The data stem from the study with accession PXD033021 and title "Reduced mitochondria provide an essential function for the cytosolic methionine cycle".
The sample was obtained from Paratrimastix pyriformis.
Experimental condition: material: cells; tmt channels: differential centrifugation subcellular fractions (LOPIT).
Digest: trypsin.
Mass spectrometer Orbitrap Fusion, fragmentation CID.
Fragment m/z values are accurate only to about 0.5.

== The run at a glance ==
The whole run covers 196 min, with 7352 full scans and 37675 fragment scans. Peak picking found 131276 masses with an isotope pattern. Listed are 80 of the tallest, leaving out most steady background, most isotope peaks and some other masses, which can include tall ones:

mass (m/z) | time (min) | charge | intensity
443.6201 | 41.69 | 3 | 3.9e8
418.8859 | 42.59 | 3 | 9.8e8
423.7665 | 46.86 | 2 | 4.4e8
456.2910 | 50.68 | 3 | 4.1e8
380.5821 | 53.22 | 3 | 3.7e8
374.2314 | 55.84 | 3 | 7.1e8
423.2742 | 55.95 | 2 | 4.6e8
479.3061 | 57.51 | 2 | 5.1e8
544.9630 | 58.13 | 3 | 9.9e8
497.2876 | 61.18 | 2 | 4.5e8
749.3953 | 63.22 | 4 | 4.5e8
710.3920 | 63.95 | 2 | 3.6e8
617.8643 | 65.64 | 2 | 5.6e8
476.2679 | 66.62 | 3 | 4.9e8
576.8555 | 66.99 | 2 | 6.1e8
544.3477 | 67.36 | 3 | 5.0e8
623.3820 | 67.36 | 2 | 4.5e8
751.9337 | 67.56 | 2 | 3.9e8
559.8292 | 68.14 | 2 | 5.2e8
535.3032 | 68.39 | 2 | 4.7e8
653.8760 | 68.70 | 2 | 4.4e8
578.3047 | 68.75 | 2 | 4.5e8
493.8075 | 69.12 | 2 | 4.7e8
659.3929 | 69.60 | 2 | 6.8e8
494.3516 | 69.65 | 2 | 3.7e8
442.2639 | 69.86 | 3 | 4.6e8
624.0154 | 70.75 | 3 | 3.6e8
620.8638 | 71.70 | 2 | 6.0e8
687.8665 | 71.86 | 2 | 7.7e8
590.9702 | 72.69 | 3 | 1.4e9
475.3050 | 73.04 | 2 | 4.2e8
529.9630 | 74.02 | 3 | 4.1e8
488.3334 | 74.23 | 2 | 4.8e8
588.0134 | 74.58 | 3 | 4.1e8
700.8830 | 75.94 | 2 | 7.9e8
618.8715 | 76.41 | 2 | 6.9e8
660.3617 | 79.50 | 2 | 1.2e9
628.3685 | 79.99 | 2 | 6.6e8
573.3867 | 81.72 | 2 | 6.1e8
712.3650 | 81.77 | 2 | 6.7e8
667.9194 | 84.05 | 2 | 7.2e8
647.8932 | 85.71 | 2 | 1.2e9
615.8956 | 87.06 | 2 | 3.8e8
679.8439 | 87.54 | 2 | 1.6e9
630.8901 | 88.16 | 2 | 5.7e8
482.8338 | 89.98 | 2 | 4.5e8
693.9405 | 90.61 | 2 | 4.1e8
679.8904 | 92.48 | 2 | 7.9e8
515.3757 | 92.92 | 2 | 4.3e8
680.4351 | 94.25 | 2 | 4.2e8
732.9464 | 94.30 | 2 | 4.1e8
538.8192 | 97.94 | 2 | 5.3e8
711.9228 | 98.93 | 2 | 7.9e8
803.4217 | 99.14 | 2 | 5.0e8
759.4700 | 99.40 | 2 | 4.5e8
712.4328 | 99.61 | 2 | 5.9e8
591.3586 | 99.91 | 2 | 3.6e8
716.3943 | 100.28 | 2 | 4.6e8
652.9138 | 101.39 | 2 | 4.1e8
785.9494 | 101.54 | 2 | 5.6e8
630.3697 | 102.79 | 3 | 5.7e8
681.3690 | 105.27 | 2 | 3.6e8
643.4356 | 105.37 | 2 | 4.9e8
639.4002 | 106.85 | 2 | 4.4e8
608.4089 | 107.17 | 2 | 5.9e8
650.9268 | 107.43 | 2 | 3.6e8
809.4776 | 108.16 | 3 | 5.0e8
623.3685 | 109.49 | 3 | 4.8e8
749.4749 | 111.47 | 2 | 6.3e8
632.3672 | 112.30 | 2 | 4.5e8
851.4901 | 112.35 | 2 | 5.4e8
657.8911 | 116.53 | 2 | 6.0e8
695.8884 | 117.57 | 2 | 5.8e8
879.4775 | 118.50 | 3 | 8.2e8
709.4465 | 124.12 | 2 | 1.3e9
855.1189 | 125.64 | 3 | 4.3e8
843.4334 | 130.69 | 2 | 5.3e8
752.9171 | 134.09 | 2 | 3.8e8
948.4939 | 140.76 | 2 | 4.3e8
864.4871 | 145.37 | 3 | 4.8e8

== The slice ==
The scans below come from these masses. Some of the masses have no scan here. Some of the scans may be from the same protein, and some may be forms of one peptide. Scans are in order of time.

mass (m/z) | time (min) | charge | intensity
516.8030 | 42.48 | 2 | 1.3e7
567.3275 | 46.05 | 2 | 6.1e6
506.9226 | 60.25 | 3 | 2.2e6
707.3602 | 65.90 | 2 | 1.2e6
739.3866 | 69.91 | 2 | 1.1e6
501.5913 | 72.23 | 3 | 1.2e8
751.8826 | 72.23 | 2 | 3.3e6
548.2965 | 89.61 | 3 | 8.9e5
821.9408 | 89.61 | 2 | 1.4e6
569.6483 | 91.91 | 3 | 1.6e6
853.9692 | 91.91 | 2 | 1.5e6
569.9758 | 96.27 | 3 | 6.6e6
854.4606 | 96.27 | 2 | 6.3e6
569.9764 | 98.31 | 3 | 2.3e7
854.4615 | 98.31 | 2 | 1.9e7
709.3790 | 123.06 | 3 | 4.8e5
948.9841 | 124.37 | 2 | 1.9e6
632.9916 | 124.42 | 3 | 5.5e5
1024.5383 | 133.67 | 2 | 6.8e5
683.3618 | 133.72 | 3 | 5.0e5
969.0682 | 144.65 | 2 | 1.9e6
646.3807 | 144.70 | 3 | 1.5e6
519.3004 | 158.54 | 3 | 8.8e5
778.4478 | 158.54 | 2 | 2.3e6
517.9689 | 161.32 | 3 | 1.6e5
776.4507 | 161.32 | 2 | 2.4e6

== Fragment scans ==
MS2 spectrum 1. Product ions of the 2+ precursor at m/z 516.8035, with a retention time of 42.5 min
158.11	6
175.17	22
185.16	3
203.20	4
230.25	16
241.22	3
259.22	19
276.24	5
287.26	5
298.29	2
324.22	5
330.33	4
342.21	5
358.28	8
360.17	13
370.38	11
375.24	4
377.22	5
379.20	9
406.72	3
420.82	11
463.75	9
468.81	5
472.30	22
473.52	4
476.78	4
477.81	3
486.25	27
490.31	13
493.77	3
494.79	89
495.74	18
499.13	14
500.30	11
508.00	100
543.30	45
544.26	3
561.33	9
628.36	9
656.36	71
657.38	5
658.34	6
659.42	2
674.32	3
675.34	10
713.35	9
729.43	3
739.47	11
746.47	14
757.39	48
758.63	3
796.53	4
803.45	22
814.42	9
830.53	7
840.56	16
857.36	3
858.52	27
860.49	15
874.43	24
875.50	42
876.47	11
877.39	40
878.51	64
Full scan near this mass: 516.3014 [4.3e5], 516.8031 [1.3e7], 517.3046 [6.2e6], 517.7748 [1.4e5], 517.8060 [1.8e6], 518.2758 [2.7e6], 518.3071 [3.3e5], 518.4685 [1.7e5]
Proposed peptide: [TMT6plex]-GANALTTR (99%)
Identified fragments: y1-17 = 158.11, y1 = 175.17, a1 = 259.22, y2 = 276.24, b1 = 287.26, a2 = 330.33, b2 = 358.28, y3-17 = 360.17, y3 = 377.22, b3 = 472.30, y4 = 490.31, parent-18^2 = 508.00, b4 = 543.30, y5 = 561.33, b5 = 656.36, y6-17 = 658.34, y6-17+i = 659.42, y6 = 675.34, b6-18 = 739.47, y7 = 746.47, b6 = 757.39, a7 = 830.53, b7-18 = 840.56, b7 = 858.52

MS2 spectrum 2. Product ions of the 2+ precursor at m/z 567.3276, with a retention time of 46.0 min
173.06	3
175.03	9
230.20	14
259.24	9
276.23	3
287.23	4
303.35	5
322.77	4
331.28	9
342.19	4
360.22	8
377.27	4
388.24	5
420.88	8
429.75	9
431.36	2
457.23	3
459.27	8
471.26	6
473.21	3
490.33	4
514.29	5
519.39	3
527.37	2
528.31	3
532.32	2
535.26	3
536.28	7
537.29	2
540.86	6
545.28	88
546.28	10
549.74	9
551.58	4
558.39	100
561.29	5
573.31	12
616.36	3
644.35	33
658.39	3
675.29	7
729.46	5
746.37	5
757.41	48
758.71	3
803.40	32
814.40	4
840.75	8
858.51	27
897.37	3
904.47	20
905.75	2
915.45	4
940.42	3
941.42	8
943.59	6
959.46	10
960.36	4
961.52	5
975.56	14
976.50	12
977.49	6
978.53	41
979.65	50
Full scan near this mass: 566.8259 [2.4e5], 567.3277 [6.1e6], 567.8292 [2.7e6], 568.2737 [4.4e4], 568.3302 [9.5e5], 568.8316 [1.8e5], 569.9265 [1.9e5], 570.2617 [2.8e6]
Compared with scan 1, this peptide measures about 101.05 Da heavier. Shared peaks include scan 1's y1, y2, y3, y4, y5, y6 and y7. Moved by the same mass: scan 1's b1 to 388.24 (b2 here), b2 to 459.27 (b3 here), b3 to 573.31 (b4 here), b4 to 644.35 (b5 here), b5 to 757.41 (b6 here).
Proposed peptide: [TMT6plex]-TGANALTTR (99%)
Identified fragments: y1 = 175.03, y2 = 276.23, b1 = 331.28, y3 = 377.27, b2 = 388.24, a3 = 431.36, b3 = 459.27, y4 = 490.33, parent-18^2 = 558.39, y5 = 561.29, b4 = 573.31, a5 = 616.36, b5 = 644.35, y6-17 = 658.39, y6 = 675.29, y7 = 746.37, b6 = 757.41, y8 = 803.40, b7 = 858.51, b8-18 = 941.42, b8 = 959.46, b8+i = 960.36

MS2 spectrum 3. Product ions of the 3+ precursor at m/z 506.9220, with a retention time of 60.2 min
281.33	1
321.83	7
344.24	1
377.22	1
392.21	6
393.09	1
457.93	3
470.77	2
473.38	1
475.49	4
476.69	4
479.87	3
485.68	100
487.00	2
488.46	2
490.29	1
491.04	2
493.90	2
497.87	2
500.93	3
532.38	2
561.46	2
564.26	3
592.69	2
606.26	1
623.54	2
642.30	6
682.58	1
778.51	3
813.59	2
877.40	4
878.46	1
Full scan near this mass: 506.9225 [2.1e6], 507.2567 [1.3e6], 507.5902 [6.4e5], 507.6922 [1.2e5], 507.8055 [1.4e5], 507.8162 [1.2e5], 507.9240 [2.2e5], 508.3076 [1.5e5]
Proposed peptide: [TMT6plex]-M[Oxidation]LAC[Carbamidomethyl]GVHLGC[Carbamidomethyl]R (99%)
Identified fragments: y5^2 = 321.83, y3 = 392.21, y3+i = 393.09, y8^2 = 479.87, parent-18^3 = 500.93, b8^2 = 564.26, y5 = 642.30, b5 = 778.51, b6 = 877.40, b6+i = 878.46

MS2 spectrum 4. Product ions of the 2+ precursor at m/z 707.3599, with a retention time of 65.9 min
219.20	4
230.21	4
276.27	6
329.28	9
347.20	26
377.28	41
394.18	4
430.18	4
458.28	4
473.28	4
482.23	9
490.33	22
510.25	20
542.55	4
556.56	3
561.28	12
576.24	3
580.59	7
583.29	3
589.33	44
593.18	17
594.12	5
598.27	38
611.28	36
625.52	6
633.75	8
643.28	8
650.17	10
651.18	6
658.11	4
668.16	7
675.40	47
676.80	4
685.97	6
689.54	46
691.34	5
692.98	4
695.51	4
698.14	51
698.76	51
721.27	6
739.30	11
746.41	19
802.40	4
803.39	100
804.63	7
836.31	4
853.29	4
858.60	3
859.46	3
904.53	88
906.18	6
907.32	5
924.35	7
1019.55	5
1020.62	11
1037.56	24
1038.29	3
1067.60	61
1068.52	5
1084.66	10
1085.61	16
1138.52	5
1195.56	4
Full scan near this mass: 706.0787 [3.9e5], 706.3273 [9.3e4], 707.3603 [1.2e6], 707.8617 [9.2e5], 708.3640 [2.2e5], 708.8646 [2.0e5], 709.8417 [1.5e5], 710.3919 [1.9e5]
Relative to scan 2, this peptide measures about 280.06 Da heavier. The peaks in common include that scan's y2, y3, y4, y5, y6, y7 and y8. Moved by the same mass: scan 2's b1 to 611.28 (b5 here), b3 to 739.30 (b7 here), b4 to 853.29 (b8 here), b5 to 924.35 (b9 here), b6 to 1037.56 (b10 here).
Proposed peptide: FAQYTGANALTTR (99%)
Identified fragments: b2 = 219.20, y2 = 276.27, b3-18 or y6-18^2 = 329.28, b3 = 347.20, y3 = 377.28, y4-17 = 473.28, a4 = 482.23, y4 = 490.33, b4 = 510.25, y5 = 561.28, a5 = 583.29, y11-18^2 = 589.33, b5-18 = 593.18, b5-18+i = 594.12, y11^2 = 598.27, b5 = 611.28, b6-18 = 650.17, y6 = 675.40, parent-18^2 = 698.76, b7-18 = 721.27, b7 = 739.30, y7 = 746.41, y8 = 803.39, b8-17 = 836.31, b8 = 853.29, y9 = 904.53, b9 = 924.35, b10-18 = 1019.55, b10-17 = 1020.62, b10 = 1037.56, y10 = 1067.60, y10+i = 1068.52, b11 = 1138.52, y11 = 1195.56

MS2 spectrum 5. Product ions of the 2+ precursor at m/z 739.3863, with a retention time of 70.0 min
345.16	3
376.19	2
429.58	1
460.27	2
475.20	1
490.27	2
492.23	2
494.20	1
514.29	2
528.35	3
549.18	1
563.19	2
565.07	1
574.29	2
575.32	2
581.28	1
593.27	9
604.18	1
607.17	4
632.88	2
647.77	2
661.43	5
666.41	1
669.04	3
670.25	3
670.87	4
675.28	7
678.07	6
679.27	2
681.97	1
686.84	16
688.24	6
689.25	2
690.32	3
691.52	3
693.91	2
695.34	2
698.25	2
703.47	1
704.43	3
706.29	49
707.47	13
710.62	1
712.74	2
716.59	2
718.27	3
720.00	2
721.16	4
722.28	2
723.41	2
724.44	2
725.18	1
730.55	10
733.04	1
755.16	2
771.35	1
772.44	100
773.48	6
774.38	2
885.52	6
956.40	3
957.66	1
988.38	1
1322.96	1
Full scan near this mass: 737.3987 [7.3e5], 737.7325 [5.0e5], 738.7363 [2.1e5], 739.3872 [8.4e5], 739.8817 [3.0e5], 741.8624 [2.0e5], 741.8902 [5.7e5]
Proposed peptide: FVDC[Carbamidomethyl]AIPANNK[TMT6plex] (99%)
Identified fragments: b3-17 = 345.16, y1 = 376.19, y2 = 490.27, b5 = 593.27, y4 = 675.28, b6-18 = 688.24, b6-18+i = 689.25, b6 = 706.29, b6+i = 707.47, parent-18^2 = 730.55, y5 = 772.44, y5+i = 773.48, y6 = 885.52, y7 = 956.40

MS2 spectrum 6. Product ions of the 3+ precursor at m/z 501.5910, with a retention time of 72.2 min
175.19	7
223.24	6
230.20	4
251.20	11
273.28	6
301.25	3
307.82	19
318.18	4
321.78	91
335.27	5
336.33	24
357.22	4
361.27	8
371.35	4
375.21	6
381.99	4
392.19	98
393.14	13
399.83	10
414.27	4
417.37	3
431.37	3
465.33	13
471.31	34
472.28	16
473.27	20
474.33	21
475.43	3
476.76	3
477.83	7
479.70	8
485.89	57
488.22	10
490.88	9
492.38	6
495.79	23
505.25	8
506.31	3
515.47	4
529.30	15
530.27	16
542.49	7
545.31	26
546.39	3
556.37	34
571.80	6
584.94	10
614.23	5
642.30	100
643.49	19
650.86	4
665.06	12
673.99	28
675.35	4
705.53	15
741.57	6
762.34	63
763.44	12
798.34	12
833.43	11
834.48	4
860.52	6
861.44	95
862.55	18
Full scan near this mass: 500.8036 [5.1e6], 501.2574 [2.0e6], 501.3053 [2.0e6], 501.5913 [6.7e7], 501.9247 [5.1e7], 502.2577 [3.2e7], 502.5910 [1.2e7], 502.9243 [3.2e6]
Compared with scan 3, this peptide measures about 15.99 Da lighter. Shared peaks include that scan's y3, y5, y5^2 and y8^2. Moved by the same mass, divided by the ion's charge: scan 3's b5 to 762.34, b6 to 861.44, b8^2 to 556.37.
Proposed peptide: [TMT6plex]-MLAC[Carbamidomethyl]GVHLGC[Carbamidomethyl]R (99%)
Identified fragments: y1 = 175.19, y5^2 = 321.78, y2 = 335.27, b1 = 361.27, y6^2 = 371.35, y3 = 392.19, y3+i = 393.14, y7^2 = 399.83, b6^2 = 431.37, b2 = 474.33, b2+i = 475.43, y8^2 = 479.70, y4-17 = 488.22, b7-18^2 = 490.88, parent-18^3 = 495.79, y4 = 505.25, y4+i = 506.31, y9^2 = 515.47, b3 = 545.31, b3+i = 546.39, b8^2 = 556.37, y10^2 = 571.80, b9^2 = 584.94, y5 = 642.30, y5+i = 643.49, b10^2 = 665.06, b5 = 762.34, b5+i = 763.44, y7 = 798.34, b6 = 861.44, b6+i = 862.55

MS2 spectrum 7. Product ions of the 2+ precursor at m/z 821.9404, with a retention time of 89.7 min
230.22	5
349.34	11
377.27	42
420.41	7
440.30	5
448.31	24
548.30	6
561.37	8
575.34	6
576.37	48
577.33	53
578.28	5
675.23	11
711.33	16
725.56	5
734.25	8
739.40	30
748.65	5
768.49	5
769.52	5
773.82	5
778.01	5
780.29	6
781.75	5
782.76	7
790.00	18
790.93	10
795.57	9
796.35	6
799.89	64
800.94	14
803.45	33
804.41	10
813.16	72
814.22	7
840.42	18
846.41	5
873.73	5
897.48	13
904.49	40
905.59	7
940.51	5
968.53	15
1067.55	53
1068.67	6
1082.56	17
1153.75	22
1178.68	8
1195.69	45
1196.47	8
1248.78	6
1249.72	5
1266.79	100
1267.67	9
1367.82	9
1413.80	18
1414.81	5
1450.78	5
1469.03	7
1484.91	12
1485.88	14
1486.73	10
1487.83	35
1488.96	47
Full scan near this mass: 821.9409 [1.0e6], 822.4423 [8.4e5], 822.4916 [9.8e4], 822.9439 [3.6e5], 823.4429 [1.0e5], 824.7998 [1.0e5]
Relative to scan 4, the neutral mass is about 229.16 Da heavier. Shared peaks include scan 4's y5, y6, y8, y9, y10 and y11. Shifted by that mass: scan 4's b2 to 448.31, b3 to 576.37, b4 to 739.40, b5 to 840.42, b7 to 968.53.
Proposed peptide: [TMT6plex]-FAQYTGANALTTR (99%)
Identified fragments: a1 = 349.34, y3 or b1 = 377.27, a2 = 420.41, b2 = 448.31, a3 = 548.30, y5 = 561.37, b3 = 576.37, y6 = 675.23, a4 = 711.33, b4 = 739.40, y8 = 803.45, y8+i = 804.41, parent-18^2 = 813.16, b5 = 840.42, b6 = 897.48, y9 = 904.49, y9+i = 905.59, a7 = 940.51, b7 = 968.53, y10 = 1067.55, y10+i = 1068.67, b8 = 1082.56, b9 = 1153.75, y11-17 = 1178.68, y11 = 1195.69, y12 or b10 = 1266.79, b11 = 1367.82, b12-18 = 1450.78

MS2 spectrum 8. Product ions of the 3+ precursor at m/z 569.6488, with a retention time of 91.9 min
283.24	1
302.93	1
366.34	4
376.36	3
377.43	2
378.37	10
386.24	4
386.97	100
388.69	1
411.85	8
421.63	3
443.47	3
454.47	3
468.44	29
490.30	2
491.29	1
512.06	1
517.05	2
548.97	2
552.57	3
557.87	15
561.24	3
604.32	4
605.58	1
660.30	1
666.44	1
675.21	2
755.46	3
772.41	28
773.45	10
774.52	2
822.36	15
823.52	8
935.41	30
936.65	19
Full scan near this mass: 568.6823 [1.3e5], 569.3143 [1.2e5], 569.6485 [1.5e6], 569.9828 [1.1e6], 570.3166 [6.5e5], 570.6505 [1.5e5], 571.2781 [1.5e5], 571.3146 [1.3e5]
Compared with scan 5, the neutral mass is about 229.17 Da heavier. Shared peaks include scan 5's y2 and y5. Moved by the same mass: scan 5's b5 to 822.36, b6 to 935.41.
Proposed peptide: [TMT6plex]-FVDC[Carbamidomethyl]AIPANNK[TMT6plex] (99%)
Identified fragments: y5-17^2 = 378.37, y5^2 = 386.97, b5^2 = 411.85, y6^2 = 443.47, b6^2 = 468.44, y2 = 490.30, y3 = 604.32, y5-17 = 755.46, y5 = 772.41, y5+i = 773.45, b5 = 822.36, b5+i = 823.52, b6 = 935.41

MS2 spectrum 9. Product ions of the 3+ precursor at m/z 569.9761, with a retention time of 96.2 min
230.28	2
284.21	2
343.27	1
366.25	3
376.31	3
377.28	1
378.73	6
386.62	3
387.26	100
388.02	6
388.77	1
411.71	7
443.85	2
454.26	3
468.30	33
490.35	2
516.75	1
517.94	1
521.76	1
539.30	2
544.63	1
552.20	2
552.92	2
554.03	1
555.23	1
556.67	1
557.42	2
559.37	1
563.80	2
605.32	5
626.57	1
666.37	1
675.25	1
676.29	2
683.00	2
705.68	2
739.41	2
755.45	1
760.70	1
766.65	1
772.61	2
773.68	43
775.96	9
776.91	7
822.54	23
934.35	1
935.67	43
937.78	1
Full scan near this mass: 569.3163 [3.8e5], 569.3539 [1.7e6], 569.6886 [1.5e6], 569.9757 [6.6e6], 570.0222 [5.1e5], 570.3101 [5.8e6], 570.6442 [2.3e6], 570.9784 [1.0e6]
Against scan 8, this peptide measures about 0.98 Da heavier. Recurring here: that scan's b5, b5^2, b6, b6^2, y2 and y5^2.
Proposed peptide: [TMT6plex]-FVDC[Carbamidomethyl]AIPAN[Deamidated]NK[TMT6plex] (90%); else [TMT6plex]-FVDC[Carbamidomethyl]AIPANN[Deamidated]K[TMT6plex] (10%)
The fragments leave the site open.
Identified fragments (top candidate): y1 = 376.31, y5^2 = 387.26, b5^2 = 411.71, b6^2 = 468.30, y2 = 490.35, b8^2 = 552.20, y3 = 605.32, y5 = 773.68, b5 = 822.54, b6 = 935.67

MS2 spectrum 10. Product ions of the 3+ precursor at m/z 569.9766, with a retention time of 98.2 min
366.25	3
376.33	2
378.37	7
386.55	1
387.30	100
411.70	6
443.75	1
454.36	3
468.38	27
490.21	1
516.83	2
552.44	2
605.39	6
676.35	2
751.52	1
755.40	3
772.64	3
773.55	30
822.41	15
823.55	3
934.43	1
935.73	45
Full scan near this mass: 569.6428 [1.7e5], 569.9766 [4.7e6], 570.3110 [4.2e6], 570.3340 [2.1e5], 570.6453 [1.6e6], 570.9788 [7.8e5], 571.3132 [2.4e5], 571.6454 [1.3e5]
The same precursor as scan 9, but 2 min later. The peaks in common include that scan's b5^2, b6, b6^2, b8^2, y1, y3, y5 and y5^2.
Proposed peptide: [TMT6plex]-FVDC[Carbamidomethyl]AIPAN[Deamidated]NK[TMT6plex] (85%); else [TMT6plex]-FVDC[Carbamidomethyl]AIPANN[Deamidated]K[TMT6plex] (15%)
The fragments leave the site open.
Identified fragments (top candidate): y1 = 376.33, y5-18^2 = 378.37, y5^2 = 387.30, b5^2 = 411.70, b6^2 = 468.38, b8^2 = 552.44, y3 = 605.39, y4 = 676.35, y5 = 773.55, b5 = 822.41, b5+i = 823.55, b6 = 935.73

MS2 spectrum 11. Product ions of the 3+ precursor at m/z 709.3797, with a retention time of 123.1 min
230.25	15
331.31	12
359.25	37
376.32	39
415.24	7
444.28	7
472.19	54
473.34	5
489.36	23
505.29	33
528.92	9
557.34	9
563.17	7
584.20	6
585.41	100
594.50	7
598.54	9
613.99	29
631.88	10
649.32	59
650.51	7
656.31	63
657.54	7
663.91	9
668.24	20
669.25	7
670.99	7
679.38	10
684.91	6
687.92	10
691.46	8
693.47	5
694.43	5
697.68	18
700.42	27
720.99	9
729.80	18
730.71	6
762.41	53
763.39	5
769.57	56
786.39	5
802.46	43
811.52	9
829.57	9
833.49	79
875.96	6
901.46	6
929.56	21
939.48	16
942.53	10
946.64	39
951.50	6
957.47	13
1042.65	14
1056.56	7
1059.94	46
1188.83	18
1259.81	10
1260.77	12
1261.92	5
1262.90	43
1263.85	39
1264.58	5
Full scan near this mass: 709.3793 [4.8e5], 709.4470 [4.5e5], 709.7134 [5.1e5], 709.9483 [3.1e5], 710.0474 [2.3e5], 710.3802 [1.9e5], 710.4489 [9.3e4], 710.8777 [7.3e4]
Proposed peptide: [TMT6plex]-DDGVNVINIGMTYEK[TMT6plex] (99%)
Identified fragments: y1 = 376.32, b7^2 = 472.19, a3 = 489.36, y2 = 505.29, b8^2 = 528.92, b9^2 = 585.41, b10^2 = 613.99, y9^2 = 649.32, y3 = 668.24, y3+i = 669.25, b11^2 = 679.38, b12-18^2 = 720.99, b12^2 = 729.80, y4 = 769.57, b13-18^2 = 802.46, b13^2 or b6-18 = 811.52, b6 = 829.57, b14^2 = 875.96, y6-18 = 939.48, b7 = 942.53, y6 = 957.47, b8 = 1056.56

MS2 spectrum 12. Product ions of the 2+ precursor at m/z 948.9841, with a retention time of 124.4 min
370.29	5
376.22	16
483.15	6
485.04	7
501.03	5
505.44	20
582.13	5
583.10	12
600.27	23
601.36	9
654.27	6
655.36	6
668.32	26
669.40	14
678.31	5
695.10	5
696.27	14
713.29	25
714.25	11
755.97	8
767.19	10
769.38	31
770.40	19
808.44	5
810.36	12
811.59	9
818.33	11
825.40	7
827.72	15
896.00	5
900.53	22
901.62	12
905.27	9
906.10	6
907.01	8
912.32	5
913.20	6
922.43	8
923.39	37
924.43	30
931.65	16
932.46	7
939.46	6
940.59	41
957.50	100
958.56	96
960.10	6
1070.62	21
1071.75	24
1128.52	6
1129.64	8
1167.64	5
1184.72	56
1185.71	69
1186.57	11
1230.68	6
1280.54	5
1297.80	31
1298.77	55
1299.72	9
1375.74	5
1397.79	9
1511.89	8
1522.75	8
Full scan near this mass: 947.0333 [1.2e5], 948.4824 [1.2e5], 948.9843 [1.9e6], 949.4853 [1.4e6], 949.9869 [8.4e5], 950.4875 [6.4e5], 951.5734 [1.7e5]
Against scan 11, this peptide measures about 229.16 Da lighter. Recurring here: that scan's y1, y2, y3, y4 and y6. Moved by the same mass: that scan's b6 to 600.27, b7 to 713.29.
Proposed peptide: DDGVNVINIGMTYEK[TMT6plex] (99%)
Identified fragments: y1 = 376.22, b5-18 = 483.15, y2 = 505.44, b6-18 = 582.13, b6-17 = 583.10, b6 = 600.27, b6+i = 601.36, y3 = 668.32, y3+i = 669.40, b7-17 = 696.27, b7 = 713.29, b7+i = 714.25, y11^2 = 755.97, y4 = 769.38, y4+i = 770.40, b8-17 = 810.36, y5 = 900.53, y5+i = 901.62, b9-18 = 922.43, y6-18 = 939.46, y6 = 957.50, y7 = 1070.62, b11 = 1128.52, y8-17 = 1167.64, y8 = 1184.72, y9 = 1297.80, b13-17 = 1375.74

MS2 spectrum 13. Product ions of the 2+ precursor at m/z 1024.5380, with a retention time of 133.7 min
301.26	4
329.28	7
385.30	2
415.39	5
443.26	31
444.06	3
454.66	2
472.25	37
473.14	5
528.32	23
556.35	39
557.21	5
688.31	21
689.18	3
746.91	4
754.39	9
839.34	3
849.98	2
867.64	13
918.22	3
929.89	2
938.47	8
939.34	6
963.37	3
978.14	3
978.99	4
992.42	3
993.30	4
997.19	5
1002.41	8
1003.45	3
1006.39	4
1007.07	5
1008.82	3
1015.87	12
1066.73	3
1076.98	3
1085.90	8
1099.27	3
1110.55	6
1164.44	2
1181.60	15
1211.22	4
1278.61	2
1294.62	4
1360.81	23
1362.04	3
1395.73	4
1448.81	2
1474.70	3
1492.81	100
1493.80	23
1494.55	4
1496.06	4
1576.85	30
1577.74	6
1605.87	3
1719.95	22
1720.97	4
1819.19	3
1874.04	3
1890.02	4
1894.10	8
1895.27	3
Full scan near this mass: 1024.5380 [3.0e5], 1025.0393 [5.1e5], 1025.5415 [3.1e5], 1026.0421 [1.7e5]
Proposed peptide: [TMT6plex]-VNIPTIAFC[Carbamidomethyl]DTDSPLR (99%)
Identified fragments: a1 = 301.26, b1 = 329.28, y3 = 385.30, a2 = 415.39, b2 = 443.26, b2+i = 444.06, y4 = 472.25, y4+i = 473.14, a3 = 528.32, b3 = 556.35, b3+i = 557.21, y6 = 688.31, y6+i = 689.18, y13^2 = 746.91, b5 = 754.39, b6 = 867.64, b7 = 938.47, b7+i = 939.34, y8 = 963.37, parent-18^2 = 1015.87, b8 = 1085.90, y9 = 1110.55, y10-17 = 1164.44, y10 = 1181.60, y11 = 1294.62, b10 = 1360.81, y12 = 1395.73, y13-18 = 1474.70, y13 = 1492.81, y13+i = 1493.80, b12 = 1576.85, b12+i = 1577.74, y14 = 1605.87, y15 = 1719.95, y15+i = 1720.97, b15 = 1874.04

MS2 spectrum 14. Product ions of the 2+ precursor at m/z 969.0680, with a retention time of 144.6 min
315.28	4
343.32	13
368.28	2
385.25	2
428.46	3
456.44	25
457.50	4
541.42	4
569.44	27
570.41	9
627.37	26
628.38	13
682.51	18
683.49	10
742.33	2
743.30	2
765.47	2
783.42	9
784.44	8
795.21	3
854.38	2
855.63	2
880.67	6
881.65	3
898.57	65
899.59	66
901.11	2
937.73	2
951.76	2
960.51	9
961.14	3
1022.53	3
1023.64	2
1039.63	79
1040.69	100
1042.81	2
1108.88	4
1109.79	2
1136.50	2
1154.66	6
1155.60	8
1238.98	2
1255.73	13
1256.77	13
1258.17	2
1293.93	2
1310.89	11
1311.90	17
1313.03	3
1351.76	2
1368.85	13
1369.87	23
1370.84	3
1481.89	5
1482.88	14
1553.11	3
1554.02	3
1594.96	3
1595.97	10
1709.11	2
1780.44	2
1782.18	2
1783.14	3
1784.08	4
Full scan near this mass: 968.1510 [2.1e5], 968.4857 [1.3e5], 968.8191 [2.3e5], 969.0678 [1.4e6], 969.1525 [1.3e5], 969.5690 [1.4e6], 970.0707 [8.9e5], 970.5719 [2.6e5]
Proposed peptide: [TMT6plex]-LLILTDPLSDNQPIR (99%)
Identified fragments: a1 = 315.28, b1 = 343.32, y3-17 = 368.28, y3 = 385.25, a2 = 428.46, b2 = 456.44, b2+i = 457.50, a3 = 541.42, b3 = 569.44, b3+i = 570.41, y5 = 627.37, y5+i = 628.38, b4 = 682.51, b4+i = 683.49, b5 = 783.42, b6-18 = 880.67, b6-18+i = 881.65, b6 = 898.57, y9-17 = 1022.53, y9-17+i = 1023.64, y9 = 1039.63, b8 = 1108.88, b8+i = 1109.79, y10 = 1154.66, y11 = 1255.73, b10 = 1310.89, y12 = 1368.85, y13 = 1481.89, b12 = 1553.11, b12+i = 1554.02, y14 = 1594.96

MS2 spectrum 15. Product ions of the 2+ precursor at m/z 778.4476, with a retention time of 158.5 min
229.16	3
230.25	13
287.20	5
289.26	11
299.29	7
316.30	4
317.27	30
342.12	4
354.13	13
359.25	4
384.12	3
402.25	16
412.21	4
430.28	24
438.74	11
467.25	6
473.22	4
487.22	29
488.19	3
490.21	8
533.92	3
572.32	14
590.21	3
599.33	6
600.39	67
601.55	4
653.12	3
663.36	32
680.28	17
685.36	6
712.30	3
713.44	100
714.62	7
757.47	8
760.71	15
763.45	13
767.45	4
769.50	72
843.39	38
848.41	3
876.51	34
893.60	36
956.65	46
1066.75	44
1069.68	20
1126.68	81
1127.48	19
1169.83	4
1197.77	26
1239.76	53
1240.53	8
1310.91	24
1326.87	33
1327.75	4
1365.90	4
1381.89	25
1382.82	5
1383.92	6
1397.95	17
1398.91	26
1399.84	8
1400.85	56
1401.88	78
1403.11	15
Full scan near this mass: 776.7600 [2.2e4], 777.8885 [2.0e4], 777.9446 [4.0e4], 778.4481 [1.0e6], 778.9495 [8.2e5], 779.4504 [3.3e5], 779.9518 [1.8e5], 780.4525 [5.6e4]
Proposed peptide: [TMT6plex]-SIGLLYW[Trp->Kynurenin]MLAR (90%)
Identified fragments: y2-17 = 229.16, a1 = 289.26, b1 = 317.27, y3 = 359.25, a2 = 402.25, b2-18 = 412.21, b2 = 430.28, y4-17 = 473.22, b3 = 487.22, b3+i = 488.19, y4 = 490.21, a4 = 572.32, b4 = 600.39, b4+i = 601.55, y5 = 680.28, b5 = 713.44, b5+i = 714.62, parent-18^2 = 769.50, y6 = 843.39, b6 = 876.51, y7 = 956.65, b7 = 1066.75, y8 = 1069.68, y9 = 1126.68, y9+i = 1127.48, a8 = 1169.83, b8 = 1197.77, y10 = 1239.76, b9 = 1310.91, b10 = 1381.89, b10+i = 1382.82

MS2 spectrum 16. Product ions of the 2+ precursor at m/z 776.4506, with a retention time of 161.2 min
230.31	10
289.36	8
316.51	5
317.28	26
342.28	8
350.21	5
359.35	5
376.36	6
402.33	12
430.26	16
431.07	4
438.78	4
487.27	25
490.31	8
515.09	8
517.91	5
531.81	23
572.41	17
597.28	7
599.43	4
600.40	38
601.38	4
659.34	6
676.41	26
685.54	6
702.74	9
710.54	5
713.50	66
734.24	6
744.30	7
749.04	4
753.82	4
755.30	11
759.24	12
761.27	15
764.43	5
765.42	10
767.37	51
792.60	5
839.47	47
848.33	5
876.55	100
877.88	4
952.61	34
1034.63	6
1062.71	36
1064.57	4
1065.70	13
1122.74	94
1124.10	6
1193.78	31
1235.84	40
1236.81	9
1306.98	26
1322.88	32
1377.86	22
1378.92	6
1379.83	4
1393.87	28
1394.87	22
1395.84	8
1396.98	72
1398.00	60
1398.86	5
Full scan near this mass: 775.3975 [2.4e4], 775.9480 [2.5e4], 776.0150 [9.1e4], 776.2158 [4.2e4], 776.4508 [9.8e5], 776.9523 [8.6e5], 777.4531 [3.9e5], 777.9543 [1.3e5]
Relative to scan 15, this peptide measures about 3.99 Da lighter. Recurring here: that scan's b1, b2, b3, b4, b5, b6, y3 and y4. Moved by the same mass: scan 15's b7 to 1062.71, b8 to 1193.78, b10 to 1377.86, y5 to 676.41, y6 to 839.47.
Proposed peptide: [TMT6plex]-SIGLLYWMLAR (99%)
Identified fragments: a1 = 289.36, b1 = 317.28, y3-17 = 342.28, y3 = 359.35, a2 = 402.33, b2 = 430.26, b2+i = 431.07, b3 = 487.27, y4 = 490.31, a4 = 572.41, b4 = 600.40, b4+i = 601.38, y5-17 = 659.34, y5 = 676.41, a5 = 685.54, b5 = 713.50, parent-18^2 = 767.37, y6 = 839.47, b6 = 876.55, y7 = 952.61, a7 = 1034.63, b7 = 1062.71, y8 = 1065.70, y9 = 1122.74, b8 = 1193.78, y10 = 1235.84, y10+i = 1236.81, b10 = 1377.86, b10+i = 1378.92

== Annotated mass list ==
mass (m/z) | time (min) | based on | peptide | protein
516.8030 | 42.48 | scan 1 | [TMT6plex]-GANALTTR | Small ribosomal subunit protein uS2 (A0ABQ8UFG5)
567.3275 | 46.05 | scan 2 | [TMT6plex]-TGANALTTR | Small ribosomal subunit protein uS2 (A0ABQ8UFG5)
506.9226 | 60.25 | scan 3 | [TMT6plex]-M[Oxidation]LAC[Carbamidomethyl]GVHLGC[Carbamidomethyl]R | Small ribosomal subunit protein uS2 (A0ABQ8UFG5)
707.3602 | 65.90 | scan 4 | FAQYTGANALTTR | Small ribosomal subunit protein uS2 (A0ABQ8UFG5)
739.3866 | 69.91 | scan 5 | FVDC[Carbamidomethyl]AIPANNK[TMT6plex] | Small ribosomal subunit protein uS2 (A0ABQ8UFG5)
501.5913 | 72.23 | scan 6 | [TMT6plex]-MLAC[Carbamidomethyl]GVHLGC[Carbamidomethyl]R | Small ribosomal subunit protein uS2 (A0ABQ8UFG5)
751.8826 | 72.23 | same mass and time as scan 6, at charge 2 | [TMT6plex]-MLAC[Carbamidomethyl]GVHLGC[Carbamidomethyl]R | Small ribosomal subunit protein uS2 (A0ABQ8UFG5)
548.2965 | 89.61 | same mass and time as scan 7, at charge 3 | [TMT6plex]-FAQYTGANALTTR | Small ribosomal subunit protein uS2 (A0ABQ8UFG5)
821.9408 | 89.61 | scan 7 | [TMT6plex]-FAQYTGANALTTR | Small ribosomal subunit protein uS2 (A0ABQ8UFG5)
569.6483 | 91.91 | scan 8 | [TMT6plex]-FVDC[Carbamidomethyl]AIPANNK[TMT6plex] | Small ribosomal subunit protein uS2 (A0ABQ8UFG5)
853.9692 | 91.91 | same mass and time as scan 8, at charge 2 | [TMT6plex]-FVDC[Carbamidomethyl]AIPANNK[TMT6plex] | Small ribosomal subunit protein uS2 (A0ABQ8UFG5)
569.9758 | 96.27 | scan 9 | [TMT6plex]-FVDC[Carbamidomethyl]AIPAN[Deamidated]NK[TMT6plex] (site uncertain) | Small ribosomal subunit protein uS2 (A0ABQ8UFG5)
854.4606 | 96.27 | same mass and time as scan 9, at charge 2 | [TMT6plex]-FVDC[Carbamidomethyl]AIPAN[Deamidated]NK[TMT6plex] (site uncertain) | Small ribosomal subunit protein uS2 (A0ABQ8UFG5)
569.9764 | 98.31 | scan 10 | [TMT6plex]-FVDC[Carbamidomethyl]AIPAN[Deamidated]NK[TMT6plex] (site uncertain) | Small ribosomal subunit protein uS2 (A0ABQ8UFG5)
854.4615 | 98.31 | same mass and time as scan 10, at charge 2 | [TMT6plex]-FVDC[Carbamidomethyl]AIPAN[Deamidated]NK[TMT6plex] (site uncertain) | Small ribosomal subunit protein uS2 (A0ABQ8UFG5)
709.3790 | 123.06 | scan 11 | [TMT6plex]-DDGVNVINIGMTYEK[TMT6plex] | Small ribosomal subunit protein uS2 (A0ABQ8UFG5)
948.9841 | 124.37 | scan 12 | DDGVNVINIGMTYEK[TMT6plex] | Small ribosomal subunit protein uS2 (A0ABQ8UFG5)
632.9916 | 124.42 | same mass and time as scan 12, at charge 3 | DDGVNVINIGMTYEK[TMT6plex] | Small ribosomal subunit protein uS2 (A0ABQ8UFG5)
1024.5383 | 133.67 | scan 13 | [TMT6plex]-VNIPTIAFC[Carbamidomethyl]DTDSPLR | Small ribosomal subunit protein uS2 (A0ABQ8UFG5)
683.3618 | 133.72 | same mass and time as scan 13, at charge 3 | [TMT6plex]-VNIPTIAFC[Carbamidomethyl]DTDSPLR | Small ribosomal subunit protein uS2 (A0ABQ8UFG5)
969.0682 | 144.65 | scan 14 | [TMT6plex]-LLILTDPLSDNQPIR | Small ribosomal subunit protein uS2 (A0ABQ8UFG5)
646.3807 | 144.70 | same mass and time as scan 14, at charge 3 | [TMT6plex]-LLILTDPLSDNQPIR | Small ribosomal subunit protein uS2 (A0ABQ8UFG5)
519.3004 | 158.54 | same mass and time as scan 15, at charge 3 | [TMT6plex]-SIGLLYW[Trp->Kynurenin]MLAR | Small ribosomal subunit protein uS2 (A0ABQ8UFG5)
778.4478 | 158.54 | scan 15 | [TMT6plex]-SIGLLYW[Trp->Kynurenin]MLAR | Small ribosomal subunit protein uS2 (A0ABQ8UFG5)
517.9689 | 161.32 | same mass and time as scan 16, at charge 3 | [TMT6plex]-SIGLLYWMLAR | Small ribosomal subunit protein uS2 (A0ABQ8UFG5)
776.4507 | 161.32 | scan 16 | [TMT6plex]-SIGLLYWMLAR | Small ribosomal subunit protein uS2 (A0ABQ8UFG5)

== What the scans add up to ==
- Scans 1, 2, 3, 4, 5, 6, 7, 8, 9, 10, 11, 12, 13, 14, 15 and 16: 9 peptides of Small ribosomal subunit protein uS2 (PAPYR_6278, A0ABQ8UFG5). These scans cover residues 329-339, 354-368, 401-413, 432-446, 451-477 and 481-491 of its 589 residues.